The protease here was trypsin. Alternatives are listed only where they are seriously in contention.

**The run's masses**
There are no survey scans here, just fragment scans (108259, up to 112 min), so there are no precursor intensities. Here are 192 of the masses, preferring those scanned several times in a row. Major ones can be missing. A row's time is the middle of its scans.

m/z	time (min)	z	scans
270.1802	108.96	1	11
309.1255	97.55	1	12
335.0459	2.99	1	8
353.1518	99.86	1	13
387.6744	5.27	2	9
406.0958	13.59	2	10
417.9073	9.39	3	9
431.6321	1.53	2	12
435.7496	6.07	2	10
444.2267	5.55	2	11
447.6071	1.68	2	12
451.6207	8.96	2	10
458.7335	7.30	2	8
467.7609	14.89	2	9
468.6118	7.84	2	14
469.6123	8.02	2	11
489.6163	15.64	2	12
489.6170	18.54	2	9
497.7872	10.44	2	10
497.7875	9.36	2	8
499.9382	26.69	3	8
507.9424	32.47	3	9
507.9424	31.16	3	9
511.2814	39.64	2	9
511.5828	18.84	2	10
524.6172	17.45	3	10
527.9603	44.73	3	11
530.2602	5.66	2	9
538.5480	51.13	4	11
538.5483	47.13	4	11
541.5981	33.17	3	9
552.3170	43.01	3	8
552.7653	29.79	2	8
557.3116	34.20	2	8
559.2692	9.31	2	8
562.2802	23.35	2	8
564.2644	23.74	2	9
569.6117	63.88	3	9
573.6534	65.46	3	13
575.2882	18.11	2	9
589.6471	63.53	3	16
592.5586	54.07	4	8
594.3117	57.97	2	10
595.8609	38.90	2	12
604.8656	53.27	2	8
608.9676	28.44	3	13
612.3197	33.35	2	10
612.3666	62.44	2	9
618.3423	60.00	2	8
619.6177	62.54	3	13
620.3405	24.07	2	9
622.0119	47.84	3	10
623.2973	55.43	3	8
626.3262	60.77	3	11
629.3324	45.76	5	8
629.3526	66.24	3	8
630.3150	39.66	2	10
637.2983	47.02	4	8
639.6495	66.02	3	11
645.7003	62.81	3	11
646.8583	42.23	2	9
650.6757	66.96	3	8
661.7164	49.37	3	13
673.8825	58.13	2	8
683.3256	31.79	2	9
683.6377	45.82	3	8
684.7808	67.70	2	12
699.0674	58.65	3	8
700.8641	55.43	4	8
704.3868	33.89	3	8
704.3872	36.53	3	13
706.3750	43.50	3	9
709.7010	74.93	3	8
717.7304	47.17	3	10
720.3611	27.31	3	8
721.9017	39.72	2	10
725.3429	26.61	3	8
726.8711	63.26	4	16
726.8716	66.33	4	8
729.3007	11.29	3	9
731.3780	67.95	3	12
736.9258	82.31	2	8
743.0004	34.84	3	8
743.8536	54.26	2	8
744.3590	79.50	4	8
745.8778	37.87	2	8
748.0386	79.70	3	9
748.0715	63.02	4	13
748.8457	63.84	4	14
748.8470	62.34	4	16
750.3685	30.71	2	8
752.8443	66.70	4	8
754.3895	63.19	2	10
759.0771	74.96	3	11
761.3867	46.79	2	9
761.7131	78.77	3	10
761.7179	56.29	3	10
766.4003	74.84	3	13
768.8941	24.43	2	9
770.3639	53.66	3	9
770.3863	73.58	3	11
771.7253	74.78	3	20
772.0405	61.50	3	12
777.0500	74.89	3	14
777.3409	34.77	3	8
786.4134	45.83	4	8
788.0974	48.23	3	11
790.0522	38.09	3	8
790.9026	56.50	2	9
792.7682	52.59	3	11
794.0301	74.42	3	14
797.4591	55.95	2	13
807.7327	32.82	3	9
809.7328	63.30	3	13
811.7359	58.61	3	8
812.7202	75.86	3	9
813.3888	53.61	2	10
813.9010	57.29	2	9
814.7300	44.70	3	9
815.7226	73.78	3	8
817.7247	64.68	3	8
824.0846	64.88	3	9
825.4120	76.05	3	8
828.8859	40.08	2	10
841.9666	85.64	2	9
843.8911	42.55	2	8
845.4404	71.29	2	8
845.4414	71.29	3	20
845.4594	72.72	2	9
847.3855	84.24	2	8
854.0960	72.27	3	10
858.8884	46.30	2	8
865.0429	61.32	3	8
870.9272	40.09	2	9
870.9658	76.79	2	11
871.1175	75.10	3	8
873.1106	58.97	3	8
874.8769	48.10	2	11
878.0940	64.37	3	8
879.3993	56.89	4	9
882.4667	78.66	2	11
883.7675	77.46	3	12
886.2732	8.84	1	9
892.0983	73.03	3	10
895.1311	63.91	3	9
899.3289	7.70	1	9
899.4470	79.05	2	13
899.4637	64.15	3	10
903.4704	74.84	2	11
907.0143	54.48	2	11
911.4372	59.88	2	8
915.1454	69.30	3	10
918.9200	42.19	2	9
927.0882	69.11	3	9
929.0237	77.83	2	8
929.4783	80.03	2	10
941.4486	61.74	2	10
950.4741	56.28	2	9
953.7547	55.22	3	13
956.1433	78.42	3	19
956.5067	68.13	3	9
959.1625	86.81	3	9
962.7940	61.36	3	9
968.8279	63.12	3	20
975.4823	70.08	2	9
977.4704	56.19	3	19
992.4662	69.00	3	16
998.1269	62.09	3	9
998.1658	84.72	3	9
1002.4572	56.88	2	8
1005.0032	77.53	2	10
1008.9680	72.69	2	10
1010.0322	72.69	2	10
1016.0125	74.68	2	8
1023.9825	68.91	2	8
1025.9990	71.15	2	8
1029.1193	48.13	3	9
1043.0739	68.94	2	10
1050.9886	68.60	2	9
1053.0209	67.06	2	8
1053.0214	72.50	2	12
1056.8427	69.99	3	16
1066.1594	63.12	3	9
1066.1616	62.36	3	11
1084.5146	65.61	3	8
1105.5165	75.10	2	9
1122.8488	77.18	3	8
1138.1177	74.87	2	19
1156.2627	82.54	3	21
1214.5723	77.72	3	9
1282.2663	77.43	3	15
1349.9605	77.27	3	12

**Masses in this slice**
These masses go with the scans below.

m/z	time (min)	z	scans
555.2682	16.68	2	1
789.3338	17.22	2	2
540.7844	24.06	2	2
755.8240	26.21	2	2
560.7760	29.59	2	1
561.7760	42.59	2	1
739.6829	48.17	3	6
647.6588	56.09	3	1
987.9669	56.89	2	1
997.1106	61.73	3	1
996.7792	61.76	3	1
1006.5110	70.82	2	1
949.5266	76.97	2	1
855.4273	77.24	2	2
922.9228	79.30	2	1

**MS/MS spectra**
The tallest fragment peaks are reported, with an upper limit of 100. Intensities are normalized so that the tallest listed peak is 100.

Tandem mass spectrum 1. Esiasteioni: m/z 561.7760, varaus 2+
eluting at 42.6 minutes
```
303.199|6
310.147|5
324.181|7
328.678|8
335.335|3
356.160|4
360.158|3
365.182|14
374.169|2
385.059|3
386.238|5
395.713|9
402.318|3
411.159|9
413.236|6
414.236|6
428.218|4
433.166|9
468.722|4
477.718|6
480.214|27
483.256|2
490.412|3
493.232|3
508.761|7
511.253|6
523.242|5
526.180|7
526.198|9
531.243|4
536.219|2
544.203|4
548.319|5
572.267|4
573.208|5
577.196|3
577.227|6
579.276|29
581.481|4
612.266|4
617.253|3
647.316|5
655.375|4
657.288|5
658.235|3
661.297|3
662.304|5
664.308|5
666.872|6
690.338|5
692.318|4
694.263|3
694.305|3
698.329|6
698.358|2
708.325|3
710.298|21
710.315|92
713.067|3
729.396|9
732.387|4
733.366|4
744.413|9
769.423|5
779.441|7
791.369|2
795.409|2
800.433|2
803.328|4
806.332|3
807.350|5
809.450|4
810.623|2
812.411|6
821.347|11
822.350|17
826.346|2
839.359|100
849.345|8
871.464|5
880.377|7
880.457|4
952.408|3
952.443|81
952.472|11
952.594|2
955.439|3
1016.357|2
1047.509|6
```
First choice: AVLEMVDSMK (firm)
Peak annotations: int LEM-H2O = 356.160 | int EMV = 360.158 | y3 = 365.182 | int LEM = 374.169 | b4 = 413.236 | y4 = 480.214 | y5 = 579.276 | y6 = 710.315 | y7-H2O = 821.347 | y7 = 839.359 | y8 = 952.443

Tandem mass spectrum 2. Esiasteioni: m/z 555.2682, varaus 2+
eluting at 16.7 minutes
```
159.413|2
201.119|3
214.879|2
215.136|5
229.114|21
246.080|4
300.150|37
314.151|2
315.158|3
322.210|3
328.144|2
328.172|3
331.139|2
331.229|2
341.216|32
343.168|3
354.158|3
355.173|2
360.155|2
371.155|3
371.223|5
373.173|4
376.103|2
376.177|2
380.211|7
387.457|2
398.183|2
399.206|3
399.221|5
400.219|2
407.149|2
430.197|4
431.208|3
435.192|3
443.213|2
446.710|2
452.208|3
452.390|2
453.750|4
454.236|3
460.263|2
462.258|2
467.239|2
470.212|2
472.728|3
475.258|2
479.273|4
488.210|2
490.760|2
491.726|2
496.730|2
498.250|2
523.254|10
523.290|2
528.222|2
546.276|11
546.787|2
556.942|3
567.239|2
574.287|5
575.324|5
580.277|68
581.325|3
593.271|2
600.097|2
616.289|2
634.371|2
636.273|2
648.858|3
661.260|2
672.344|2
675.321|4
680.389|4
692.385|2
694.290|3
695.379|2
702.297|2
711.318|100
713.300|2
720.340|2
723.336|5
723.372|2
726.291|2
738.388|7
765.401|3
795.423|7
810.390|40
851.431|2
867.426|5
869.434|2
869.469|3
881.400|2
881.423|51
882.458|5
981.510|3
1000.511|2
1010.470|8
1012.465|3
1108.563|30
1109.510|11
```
First choice: VEAVMGAYNR (firm)
Peak annotations: a2 = 201.119 | b2 = 229.114 | b3 = 300.150 | a4 = 371.223 | b4 = 399.221 | y3-NH3 = 435.192 | y9-H2O++ = 496.730 | y4 = 523.254 | p-H2O++ = 546.276 | y5 = 580.277 | y6-NH3 = 694.290 | y6 = 711.318 | y7 = 810.390 | y8 = 881.423 | y9 = 1010.470

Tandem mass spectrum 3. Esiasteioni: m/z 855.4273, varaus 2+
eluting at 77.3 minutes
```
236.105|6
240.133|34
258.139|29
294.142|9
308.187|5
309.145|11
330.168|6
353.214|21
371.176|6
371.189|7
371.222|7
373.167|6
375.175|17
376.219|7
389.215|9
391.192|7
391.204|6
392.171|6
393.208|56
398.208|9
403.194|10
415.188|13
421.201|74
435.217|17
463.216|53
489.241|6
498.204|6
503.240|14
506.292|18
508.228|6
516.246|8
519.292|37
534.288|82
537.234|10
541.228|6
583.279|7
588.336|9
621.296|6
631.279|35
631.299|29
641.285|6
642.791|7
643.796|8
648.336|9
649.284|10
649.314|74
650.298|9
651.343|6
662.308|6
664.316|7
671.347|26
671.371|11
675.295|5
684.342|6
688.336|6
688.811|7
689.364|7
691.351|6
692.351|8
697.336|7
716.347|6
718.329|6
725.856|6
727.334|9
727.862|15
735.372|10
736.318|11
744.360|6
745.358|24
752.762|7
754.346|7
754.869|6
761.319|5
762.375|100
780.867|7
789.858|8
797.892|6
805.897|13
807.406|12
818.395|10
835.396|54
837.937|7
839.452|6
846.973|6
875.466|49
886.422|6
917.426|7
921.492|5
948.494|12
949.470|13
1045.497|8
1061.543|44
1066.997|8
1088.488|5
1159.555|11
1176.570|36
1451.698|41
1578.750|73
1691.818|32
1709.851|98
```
First choice: VSAYIDWINEKMQL (firm)
Peak annotations: b3-H2O = 240.133 | y3 = 391.204 | b4-H2O = 403.194 | b4 = 421.201 | int AYID = 463.216 | y4 = 519.292 | b5 = 534.288 | b6-H2O = 631.299 | y5 = 648.336 | b6 = 649.314 | b12++ = 725.856 | y6-H2O = 744.360 | y6-NH3 = 745.358 | y6 = 762.375 | b13-H2O++ = 780.867 | y13++ = 805.897 | a7 = 807.406 | b7 = 835.396 | y7 = 875.466 | b8 = 948.494 | b9-NH3 = 1045.497 | y8 = 1061.543 | y9-NH3 = 1159.555 | y9 = 1176.570 | b13 = 1578.750 | p = 1709.851

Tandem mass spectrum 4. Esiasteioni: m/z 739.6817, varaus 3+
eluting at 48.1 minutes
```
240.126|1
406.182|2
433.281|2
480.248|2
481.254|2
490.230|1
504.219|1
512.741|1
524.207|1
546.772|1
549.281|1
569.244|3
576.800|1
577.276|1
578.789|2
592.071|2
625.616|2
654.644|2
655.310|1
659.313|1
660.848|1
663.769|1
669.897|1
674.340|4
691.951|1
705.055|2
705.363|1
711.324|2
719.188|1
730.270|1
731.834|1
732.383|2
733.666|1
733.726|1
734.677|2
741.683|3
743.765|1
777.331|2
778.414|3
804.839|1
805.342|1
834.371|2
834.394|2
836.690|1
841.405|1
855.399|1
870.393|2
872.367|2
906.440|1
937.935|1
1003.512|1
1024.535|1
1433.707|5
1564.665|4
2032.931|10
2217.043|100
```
First choice: no confident match

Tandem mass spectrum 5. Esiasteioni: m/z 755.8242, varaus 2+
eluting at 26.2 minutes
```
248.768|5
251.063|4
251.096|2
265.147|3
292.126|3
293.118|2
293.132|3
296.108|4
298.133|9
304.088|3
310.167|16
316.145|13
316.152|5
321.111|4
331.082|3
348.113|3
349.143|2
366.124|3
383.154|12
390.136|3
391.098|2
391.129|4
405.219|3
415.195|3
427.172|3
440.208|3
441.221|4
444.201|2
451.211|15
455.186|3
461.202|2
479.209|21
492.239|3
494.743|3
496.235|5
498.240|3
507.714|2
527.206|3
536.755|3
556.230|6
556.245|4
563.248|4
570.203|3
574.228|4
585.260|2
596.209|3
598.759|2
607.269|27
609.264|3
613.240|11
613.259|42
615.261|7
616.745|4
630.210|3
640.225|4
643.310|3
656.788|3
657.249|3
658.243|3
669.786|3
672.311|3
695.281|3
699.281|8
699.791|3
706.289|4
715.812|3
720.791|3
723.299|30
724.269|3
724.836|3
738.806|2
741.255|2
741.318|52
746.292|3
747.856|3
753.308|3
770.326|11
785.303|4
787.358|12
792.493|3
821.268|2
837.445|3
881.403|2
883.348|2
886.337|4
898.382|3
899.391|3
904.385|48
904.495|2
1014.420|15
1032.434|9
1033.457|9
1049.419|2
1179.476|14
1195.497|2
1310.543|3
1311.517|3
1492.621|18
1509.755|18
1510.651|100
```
First choice: LSDYQYQGDMYK (firm)
Peak annotations: b3-H2O = 298.133 | b3 = 316.152 | int SDY-H2O = 348.113 | int SDY = 366.124 | y3 = 441.221 | int YQY = 455.186 | b4-H2O = 461.202 | b4 = 479.209 | y8-H2O++ = 507.714 | y4 = 556.245 | b5 = 607.269 | y5 = 613.259 | y11++ = 699.281 | y6-H2O = 723.299 | y6 = 741.318 | b6-NH3 = 753.308 | b6 = 770.326 | b7 = 898.382 | b7 M+1 = 899.391 | y7 = 904.385 | y8-H2O = 1014.420 | y8 = 1032.434 | y9 = 1195.497 | y10 = 1310.543

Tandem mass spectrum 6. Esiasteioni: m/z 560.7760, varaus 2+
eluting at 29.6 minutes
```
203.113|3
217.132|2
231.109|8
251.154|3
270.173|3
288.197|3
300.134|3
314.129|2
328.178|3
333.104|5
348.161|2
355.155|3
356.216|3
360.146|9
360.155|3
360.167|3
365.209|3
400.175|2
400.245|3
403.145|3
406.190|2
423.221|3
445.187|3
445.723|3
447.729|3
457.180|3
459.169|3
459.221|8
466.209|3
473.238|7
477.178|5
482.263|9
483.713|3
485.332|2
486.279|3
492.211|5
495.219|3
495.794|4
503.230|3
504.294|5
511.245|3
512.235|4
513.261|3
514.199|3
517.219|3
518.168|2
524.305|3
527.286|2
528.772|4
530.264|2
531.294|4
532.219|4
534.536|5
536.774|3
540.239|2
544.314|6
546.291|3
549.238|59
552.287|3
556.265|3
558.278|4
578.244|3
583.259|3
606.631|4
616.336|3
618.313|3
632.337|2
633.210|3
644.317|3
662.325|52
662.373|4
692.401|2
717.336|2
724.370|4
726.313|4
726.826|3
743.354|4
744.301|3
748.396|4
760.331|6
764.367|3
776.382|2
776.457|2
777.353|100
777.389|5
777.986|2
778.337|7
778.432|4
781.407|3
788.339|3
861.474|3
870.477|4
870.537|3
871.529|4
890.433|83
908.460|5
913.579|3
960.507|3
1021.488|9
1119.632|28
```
First choice: VMIDLGNC[+57.0215]AK (good)
Peak annotations: int MID = 360.155 | y3-H2O = 360.167 | int LGNC[+57.0215] = 445.187 | y8++ = 445.723 | b4 = 459.221 | int MIDL = 473.238 | y9++ = 511.245 | y5-NH3 = 532.219 | y5 = 549.238 | y6 = 662.325 | y7-NH3 = 760.331 | y7 = 777.353 | y8 = 890.433 | y9 = 1021.488

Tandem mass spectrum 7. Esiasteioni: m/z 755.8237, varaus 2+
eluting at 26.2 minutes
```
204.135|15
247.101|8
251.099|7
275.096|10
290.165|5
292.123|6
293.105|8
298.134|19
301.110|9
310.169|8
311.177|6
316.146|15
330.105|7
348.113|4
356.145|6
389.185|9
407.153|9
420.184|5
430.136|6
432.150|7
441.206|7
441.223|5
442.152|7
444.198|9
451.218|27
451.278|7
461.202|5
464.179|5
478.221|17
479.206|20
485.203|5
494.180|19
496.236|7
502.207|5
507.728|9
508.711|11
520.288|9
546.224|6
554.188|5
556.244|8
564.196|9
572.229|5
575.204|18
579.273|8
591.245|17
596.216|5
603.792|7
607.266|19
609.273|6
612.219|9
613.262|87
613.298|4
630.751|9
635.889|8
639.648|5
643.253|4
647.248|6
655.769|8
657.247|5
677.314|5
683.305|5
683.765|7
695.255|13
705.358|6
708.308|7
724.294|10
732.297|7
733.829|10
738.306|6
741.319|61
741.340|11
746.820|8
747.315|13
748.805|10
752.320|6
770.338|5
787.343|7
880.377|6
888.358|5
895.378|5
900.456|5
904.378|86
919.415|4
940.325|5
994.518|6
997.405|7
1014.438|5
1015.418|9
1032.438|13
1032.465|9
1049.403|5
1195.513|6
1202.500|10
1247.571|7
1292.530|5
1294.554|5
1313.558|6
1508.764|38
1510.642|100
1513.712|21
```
Same precursor as scan 5 and at about the same time. Recurring here: scan 5's b6, y3, y4, y5, y6, y7, y8 and y9.
First choice: LSDYQYQGDMYK (firm)
Peak annotations: b3-H2O = 298.134 | int QGD = 301.110 | y2 = 310.169 | b3 = 316.146 | int DYQ = 407.153 | int QYQ = 420.184 | int QGDM = 432.150 | y3 = 441.223 | a4 = 451.218 | b4-H2O = 461.202 | int YQGD = 464.179 | b4 = 479.206 | y8-H2O++ = 507.728 | y4 = 556.244 | a5 = 579.273 | b5 = 607.266 | y5 = 613.262 | y10-NH3++ = 647.248 | y10++ = 655.769 | y6-NH3 = 724.294 | y6 = 741.319 | p-H2O++ = 746.820 | p-NH3++ = 747.315 | b6-H2O = 752.320 | b6 = 770.338 | b7-H2O = 880.377 | y7 = 904.378 | y8-H2O = 1014.438 | y8-NH3 = 1015.418 | y8 = 1032.438 | y9 = 1195.513 | y10-H2O = 1292.530 | p = 1510.642

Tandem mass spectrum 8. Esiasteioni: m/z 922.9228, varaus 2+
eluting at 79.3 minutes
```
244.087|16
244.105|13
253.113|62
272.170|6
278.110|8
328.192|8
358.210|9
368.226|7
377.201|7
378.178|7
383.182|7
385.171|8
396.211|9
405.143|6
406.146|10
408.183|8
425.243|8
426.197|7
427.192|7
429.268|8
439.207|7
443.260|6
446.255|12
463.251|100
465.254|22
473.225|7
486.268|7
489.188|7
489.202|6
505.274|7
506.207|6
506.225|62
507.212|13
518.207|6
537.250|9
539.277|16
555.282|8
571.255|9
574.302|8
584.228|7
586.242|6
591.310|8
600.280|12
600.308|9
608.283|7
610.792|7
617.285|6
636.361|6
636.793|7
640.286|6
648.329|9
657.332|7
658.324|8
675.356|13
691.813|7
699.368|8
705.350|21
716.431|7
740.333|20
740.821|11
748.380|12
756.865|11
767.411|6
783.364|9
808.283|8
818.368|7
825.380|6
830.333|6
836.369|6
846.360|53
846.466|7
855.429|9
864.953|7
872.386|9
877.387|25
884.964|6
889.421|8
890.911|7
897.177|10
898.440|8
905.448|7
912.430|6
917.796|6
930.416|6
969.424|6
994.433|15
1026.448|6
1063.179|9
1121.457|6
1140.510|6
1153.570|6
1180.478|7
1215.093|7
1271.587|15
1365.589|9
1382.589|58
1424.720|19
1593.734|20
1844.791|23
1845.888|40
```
First choice: VYNEPNEFFGGQPIFS (good)
Peak annotations: y2 = 253.113 | int PIF = 358.210 | y4 = 463.251 | int QPIF = 486.268 | b4-NH3 = 489.188 | b4 = 506.225 | b5-NH3 = 586.242 | y5 = 591.310 | y6 = 648.329 | y7 = 705.350 | b7 = 846.360 | b10-NH3 = 1180.478 | b12 = 1382.589

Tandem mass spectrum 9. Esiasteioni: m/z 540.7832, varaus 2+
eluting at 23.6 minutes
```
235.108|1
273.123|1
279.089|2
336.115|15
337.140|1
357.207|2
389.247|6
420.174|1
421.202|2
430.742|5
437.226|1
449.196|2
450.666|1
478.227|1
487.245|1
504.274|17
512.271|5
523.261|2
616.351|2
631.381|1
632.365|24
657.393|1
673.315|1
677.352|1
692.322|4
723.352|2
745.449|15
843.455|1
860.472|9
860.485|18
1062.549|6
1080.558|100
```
First choice: GYDIKDLTR (firm)
Peak annotations: b3 = 336.115 | y3 = 389.247 | a4 = 421.202 | y7++ = 430.742 | b4 = 449.196 | y4-NH3 = 487.245 | y4 = 504.274 | y8++ = 512.271 | y5 = 632.365 | b6 = 692.322 | y6 = 745.449 | y7-NH3 = 843.455 | y7 = 860.485 | p = 1080.558

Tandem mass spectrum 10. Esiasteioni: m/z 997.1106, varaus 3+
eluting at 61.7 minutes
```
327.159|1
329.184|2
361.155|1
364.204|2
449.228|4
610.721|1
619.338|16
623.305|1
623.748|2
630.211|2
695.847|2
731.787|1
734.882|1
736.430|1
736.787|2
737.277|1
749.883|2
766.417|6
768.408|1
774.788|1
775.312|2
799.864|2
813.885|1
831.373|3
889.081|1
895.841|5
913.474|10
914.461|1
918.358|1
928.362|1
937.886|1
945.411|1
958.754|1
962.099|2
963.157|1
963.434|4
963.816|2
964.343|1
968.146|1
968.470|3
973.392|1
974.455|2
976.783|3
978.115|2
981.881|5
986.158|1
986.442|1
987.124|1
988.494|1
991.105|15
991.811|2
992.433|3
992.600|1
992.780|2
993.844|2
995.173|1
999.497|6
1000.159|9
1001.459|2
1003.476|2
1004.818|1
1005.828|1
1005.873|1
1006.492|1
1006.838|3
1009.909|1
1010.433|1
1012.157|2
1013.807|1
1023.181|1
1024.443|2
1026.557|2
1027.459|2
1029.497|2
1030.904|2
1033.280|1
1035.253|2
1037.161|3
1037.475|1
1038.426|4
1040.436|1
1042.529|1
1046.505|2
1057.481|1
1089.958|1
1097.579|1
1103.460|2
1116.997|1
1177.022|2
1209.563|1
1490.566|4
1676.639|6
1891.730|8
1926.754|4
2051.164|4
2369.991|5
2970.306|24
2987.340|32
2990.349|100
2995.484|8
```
First choice: GIAAM[+15.9949]HC[+57.0215]SANTDMNGENTAIFFGLSGTGK as its M+1 isotope (fair); else GIAAMHC[+57.0215]SANTDM[+15.9949]NGENTAIFFGLSGTGK as its M+1 isotope (speculative)
Same sequence; the site is what is uncertain.
Peak annotations, assuming the first: y5 = 449.228 | y7 = 619.338 | b14-H2O++ = 736.787 | b14-NH3++ = 737.277 | y15++ = 749.883 | y8 = 766.417 | b17++ = 895.841 | y9 = 913.474 | b19-NH3++ = 973.392 | b19++ = 981.881 | p-NH3+++ = 991.105 | y10 = 1026.557 | y20++ = 1037.475 | b20++ = 1038.426 | y11 = 1097.579 | b21-NH3++ = 1103.460 | b14 = 1490.566 | b16 = 1676.639 | b18 = 1891.730 | b22 = 2369.991

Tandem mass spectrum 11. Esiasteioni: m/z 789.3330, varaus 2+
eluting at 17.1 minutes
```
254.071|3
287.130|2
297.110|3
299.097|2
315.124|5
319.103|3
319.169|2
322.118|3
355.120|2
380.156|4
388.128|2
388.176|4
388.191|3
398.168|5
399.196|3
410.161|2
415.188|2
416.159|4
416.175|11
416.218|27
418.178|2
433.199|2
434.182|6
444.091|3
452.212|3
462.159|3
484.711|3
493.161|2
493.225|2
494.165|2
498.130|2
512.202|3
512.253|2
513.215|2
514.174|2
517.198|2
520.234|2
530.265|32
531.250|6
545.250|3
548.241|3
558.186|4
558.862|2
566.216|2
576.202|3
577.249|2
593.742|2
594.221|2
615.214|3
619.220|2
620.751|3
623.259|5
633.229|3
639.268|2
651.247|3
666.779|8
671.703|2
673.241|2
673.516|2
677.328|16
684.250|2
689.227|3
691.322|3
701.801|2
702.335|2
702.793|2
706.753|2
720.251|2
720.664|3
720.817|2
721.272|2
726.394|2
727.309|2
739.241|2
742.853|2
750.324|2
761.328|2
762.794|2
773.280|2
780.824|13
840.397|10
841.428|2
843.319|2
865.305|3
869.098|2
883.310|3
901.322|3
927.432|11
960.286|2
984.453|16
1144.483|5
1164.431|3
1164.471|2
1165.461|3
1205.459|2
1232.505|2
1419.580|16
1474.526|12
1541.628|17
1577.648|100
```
First choice: GTSSTC[+57.0215]GSYFNPGSR (firm)
Peak annotations: b4-H2O = 315.124 | int TC[+57.0215]G = 319.103 | y3 = 319.169 | int SYF-H2O = 380.156 | int SYF = 398.168 | y4-NH3 = 399.196 | b5-H2O = 416.175 | y4 = 416.218 | b5 = 434.182 | y5-H2O = 512.253 | y5 = 530.265 | a6 = 566.216 | b6-H2O = 576.202 | b6 = 594.221 | y11++ = 623.259 | b7-H2O = 633.229 | b7 = 651.247 | y12++ = 666.779 | y6 = 677.328 | y13-NH3++ = 701.801 | b8-H2O = 720.251 | p-NH3++ = 780.824 | y7 = 840.397 | b9-H2O = 883.310 | b9 = 901.322 | y8 = 927.432 | y9 = 984.453 | y10 = 1144.483 | y13 = 1419.580 | p = 1577.648

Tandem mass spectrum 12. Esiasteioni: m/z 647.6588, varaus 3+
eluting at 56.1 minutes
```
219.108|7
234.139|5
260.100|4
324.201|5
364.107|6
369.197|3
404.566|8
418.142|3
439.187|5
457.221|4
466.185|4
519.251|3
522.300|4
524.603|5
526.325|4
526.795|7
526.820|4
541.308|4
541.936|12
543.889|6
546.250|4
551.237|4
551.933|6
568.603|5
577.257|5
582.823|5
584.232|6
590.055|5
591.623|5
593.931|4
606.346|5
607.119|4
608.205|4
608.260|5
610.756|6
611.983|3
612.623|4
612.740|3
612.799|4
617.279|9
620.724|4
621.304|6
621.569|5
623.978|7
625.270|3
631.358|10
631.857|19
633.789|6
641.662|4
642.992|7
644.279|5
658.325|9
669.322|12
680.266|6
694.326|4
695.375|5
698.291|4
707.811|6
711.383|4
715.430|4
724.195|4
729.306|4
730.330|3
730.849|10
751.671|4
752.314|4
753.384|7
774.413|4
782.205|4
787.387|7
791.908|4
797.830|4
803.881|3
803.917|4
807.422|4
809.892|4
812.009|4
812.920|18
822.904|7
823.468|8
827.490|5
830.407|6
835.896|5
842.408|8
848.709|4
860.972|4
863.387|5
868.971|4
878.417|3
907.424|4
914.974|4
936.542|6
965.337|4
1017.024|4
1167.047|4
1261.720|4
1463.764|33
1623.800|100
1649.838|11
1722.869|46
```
First choice: AFVC[+57.0215]SDPDLIKFNVTSK (good)
Peak annotations: y14+++ = 541.936 | y11++ = 631.358 | p-H2O+++ = 641.662 | b6 = 680.266 | y6 = 695.375 | y14-NH3++ = 803.881 | y7 = 823.468 | y8 = 936.542 | y11 = 1261.720 | y13 = 1463.764 | y14 = 1623.800 | y15 = 1722.869

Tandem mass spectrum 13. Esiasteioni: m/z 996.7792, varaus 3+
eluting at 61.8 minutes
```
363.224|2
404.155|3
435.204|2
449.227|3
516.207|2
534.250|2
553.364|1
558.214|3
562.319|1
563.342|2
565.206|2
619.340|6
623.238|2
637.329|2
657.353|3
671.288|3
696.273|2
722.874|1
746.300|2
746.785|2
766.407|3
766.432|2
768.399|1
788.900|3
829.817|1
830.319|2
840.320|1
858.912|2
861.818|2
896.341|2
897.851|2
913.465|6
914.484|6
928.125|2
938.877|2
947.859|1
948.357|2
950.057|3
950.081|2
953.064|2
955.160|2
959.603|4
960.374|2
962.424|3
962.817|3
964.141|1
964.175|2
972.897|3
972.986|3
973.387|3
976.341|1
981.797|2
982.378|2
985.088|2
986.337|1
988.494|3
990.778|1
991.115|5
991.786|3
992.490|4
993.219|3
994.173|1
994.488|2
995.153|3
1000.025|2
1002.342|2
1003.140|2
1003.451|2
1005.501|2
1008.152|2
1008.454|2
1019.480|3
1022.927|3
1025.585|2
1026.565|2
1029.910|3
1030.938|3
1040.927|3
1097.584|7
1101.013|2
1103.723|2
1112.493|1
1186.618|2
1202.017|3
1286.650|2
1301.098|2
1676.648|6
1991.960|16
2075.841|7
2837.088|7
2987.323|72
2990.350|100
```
First choice: GIAAMHC[+57.0215]SANTDM[+15.9949]NGENTAIFFGLSGTGK (tentative); else GIAAM[+15.9949]HC[+57.0215]SANTDMNGENTAIFFGLSGTGK (tentative)
Same sequence; the site is what is uncertain.
Peak annotations, assuming the first: y5 = 449.227 | y6 = 562.319 | y7 = 619.340 | y8 = 766.407 | b16-H2O++ = 829.817 | b16-NH3++ = 830.319 | y9 = 913.465 | b19-H2O++ = 972.897 | b19-NH3++ = 973.387 | p-H2O+++ = 990.778 | p-NH3+++ = 991.115 | y10 = 1026.565 | b20-NH3++ = 1029.910 | y11 = 1097.584 | b16 = 1676.648 | b20 = 2075.841

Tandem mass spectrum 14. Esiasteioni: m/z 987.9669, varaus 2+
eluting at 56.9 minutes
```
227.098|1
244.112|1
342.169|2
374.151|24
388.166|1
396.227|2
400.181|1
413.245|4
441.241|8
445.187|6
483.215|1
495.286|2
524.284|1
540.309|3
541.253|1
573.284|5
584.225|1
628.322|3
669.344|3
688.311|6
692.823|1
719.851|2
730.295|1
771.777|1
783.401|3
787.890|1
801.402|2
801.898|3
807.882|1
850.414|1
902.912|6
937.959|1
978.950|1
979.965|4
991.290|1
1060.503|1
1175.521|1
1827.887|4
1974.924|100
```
First choice: VAGNVVENFEDIDKAPEE (firm)
Peak annotations: b4 = 342.169 | y3 = 374.151 | a5 = 413.245 | b5 = 441.241 | y4 = 445.187 | b6 = 540.309 | y5 = 573.284 | b7 = 669.344 | y6 = 688.311 | b8 = 783.401 | y7 = 801.402 | y16++ = 902.912 | p-H2O++ = 978.950 | y10-NH3 = 1175.521 | b17 = 1827.887 | p = 1974.924

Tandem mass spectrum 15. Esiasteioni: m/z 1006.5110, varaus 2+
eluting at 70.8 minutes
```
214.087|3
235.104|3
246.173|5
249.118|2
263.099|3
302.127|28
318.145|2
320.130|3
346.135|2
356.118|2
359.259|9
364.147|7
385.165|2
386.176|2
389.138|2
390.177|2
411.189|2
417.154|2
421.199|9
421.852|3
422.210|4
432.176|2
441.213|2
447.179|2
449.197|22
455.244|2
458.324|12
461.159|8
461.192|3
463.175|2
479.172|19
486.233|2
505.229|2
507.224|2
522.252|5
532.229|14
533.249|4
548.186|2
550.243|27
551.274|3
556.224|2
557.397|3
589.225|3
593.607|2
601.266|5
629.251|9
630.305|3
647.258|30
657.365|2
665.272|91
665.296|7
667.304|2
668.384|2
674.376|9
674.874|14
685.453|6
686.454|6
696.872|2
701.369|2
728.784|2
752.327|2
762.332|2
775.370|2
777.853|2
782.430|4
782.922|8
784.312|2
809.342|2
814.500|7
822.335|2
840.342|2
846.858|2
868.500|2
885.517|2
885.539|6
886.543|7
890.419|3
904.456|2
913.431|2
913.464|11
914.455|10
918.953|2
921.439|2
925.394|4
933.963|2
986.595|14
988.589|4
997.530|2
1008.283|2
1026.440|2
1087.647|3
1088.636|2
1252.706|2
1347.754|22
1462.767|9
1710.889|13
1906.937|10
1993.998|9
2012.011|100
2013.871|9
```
First choice: SVDFTDPYTTAEQVVIVK (firm)
Peak annotations: y3 = 359.259 | int DFT = 364.147 | b4 = 449.197 | a5 = 522.252 | b5 = 550.243 | y5 = 557.397 | b6-H2O = 647.258 | b6 = 665.272 | y12++ = 674.376 | y12++ M+1 = 674.874 | y6 = 685.453 | b7 = 762.332 | y14++ = 782.430 | y7 = 814.500 | y8-NH3 = 868.500 | y8 = 885.539 | y16-H2O++ = 904.456 | y16++ = 913.464 | b8 = 925.394 | y9 = 986.595 | b9 = 1026.440 | y10 = 1087.647 | y12 = 1347.754 | y13 = 1462.767 | y15 = 1710.889 | p = 2012.011

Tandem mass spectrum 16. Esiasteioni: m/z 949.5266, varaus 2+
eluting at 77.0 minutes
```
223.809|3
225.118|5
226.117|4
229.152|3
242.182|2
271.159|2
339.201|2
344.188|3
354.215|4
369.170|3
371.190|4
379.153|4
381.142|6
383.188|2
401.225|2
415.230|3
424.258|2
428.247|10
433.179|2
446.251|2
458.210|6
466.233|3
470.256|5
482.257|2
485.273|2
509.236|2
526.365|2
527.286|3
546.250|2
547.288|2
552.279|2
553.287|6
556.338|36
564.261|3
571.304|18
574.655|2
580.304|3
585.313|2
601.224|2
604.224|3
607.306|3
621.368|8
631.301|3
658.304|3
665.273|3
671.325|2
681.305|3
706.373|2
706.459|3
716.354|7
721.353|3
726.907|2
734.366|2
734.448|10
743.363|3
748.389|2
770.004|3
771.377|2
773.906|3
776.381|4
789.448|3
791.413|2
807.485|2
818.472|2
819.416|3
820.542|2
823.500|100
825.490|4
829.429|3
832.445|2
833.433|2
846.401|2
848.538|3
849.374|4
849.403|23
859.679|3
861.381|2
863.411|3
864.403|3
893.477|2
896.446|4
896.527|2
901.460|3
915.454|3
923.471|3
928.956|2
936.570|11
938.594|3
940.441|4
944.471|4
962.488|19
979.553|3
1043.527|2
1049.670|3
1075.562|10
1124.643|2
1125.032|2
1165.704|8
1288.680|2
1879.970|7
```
First choice: AIVDATYDLIPAVKPQIA (good)
Peak annotations: int PQ = 226.117 | int PQI = 339.201 | y4 = 428.247 | b5 = 470.256 | b6-H2O = 553.287 | y5 = 556.338 | b6 = 571.304 | int PAVKPQ = 621.368 | a7 = 706.373 | b7-H2O = 716.354 | b14-H2O++ = 726.907 | b7 = 734.366 | y8 = 823.500 | b8 = 849.403 | y9 = 936.570 | b9-H2O = 944.471 | b9 = 962.488 | y10 = 1049.670 | b10 = 1075.562

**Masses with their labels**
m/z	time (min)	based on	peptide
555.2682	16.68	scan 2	VEAVMGAYNR
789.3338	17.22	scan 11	GTSSTC[+57.0215]GSYFNPGSR
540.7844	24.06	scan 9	GYDIKDLTR
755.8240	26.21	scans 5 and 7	LSDYQYQGDMYK
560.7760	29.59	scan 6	VMIDLGNC[+57.0215]AK
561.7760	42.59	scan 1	AVLEMVDSMK
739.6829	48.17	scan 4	unassigned
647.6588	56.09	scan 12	AFVC[+57.0215]SDPDLIKFNVTSK
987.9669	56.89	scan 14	VAGNVVENFEDIDKAPEE
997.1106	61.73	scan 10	GIAAM[+15.9949]HC[+57.0215]SANTDMNGENTAIFFGLSGTGK as its M+1 isotope (site uncertain)
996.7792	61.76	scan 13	GIAAMHC[+57.0215]SANTDM[+15.9949]NGENTAIFFGLSGTGK (site uncertain)
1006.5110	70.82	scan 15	SVDFTDPYTTAEQVVIVK
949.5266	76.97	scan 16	AIVDATYDLIPAVKPQIA
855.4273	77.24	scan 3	VSAYIDWINEKMQL
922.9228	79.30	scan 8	VYNEPNEFFGGQPIFS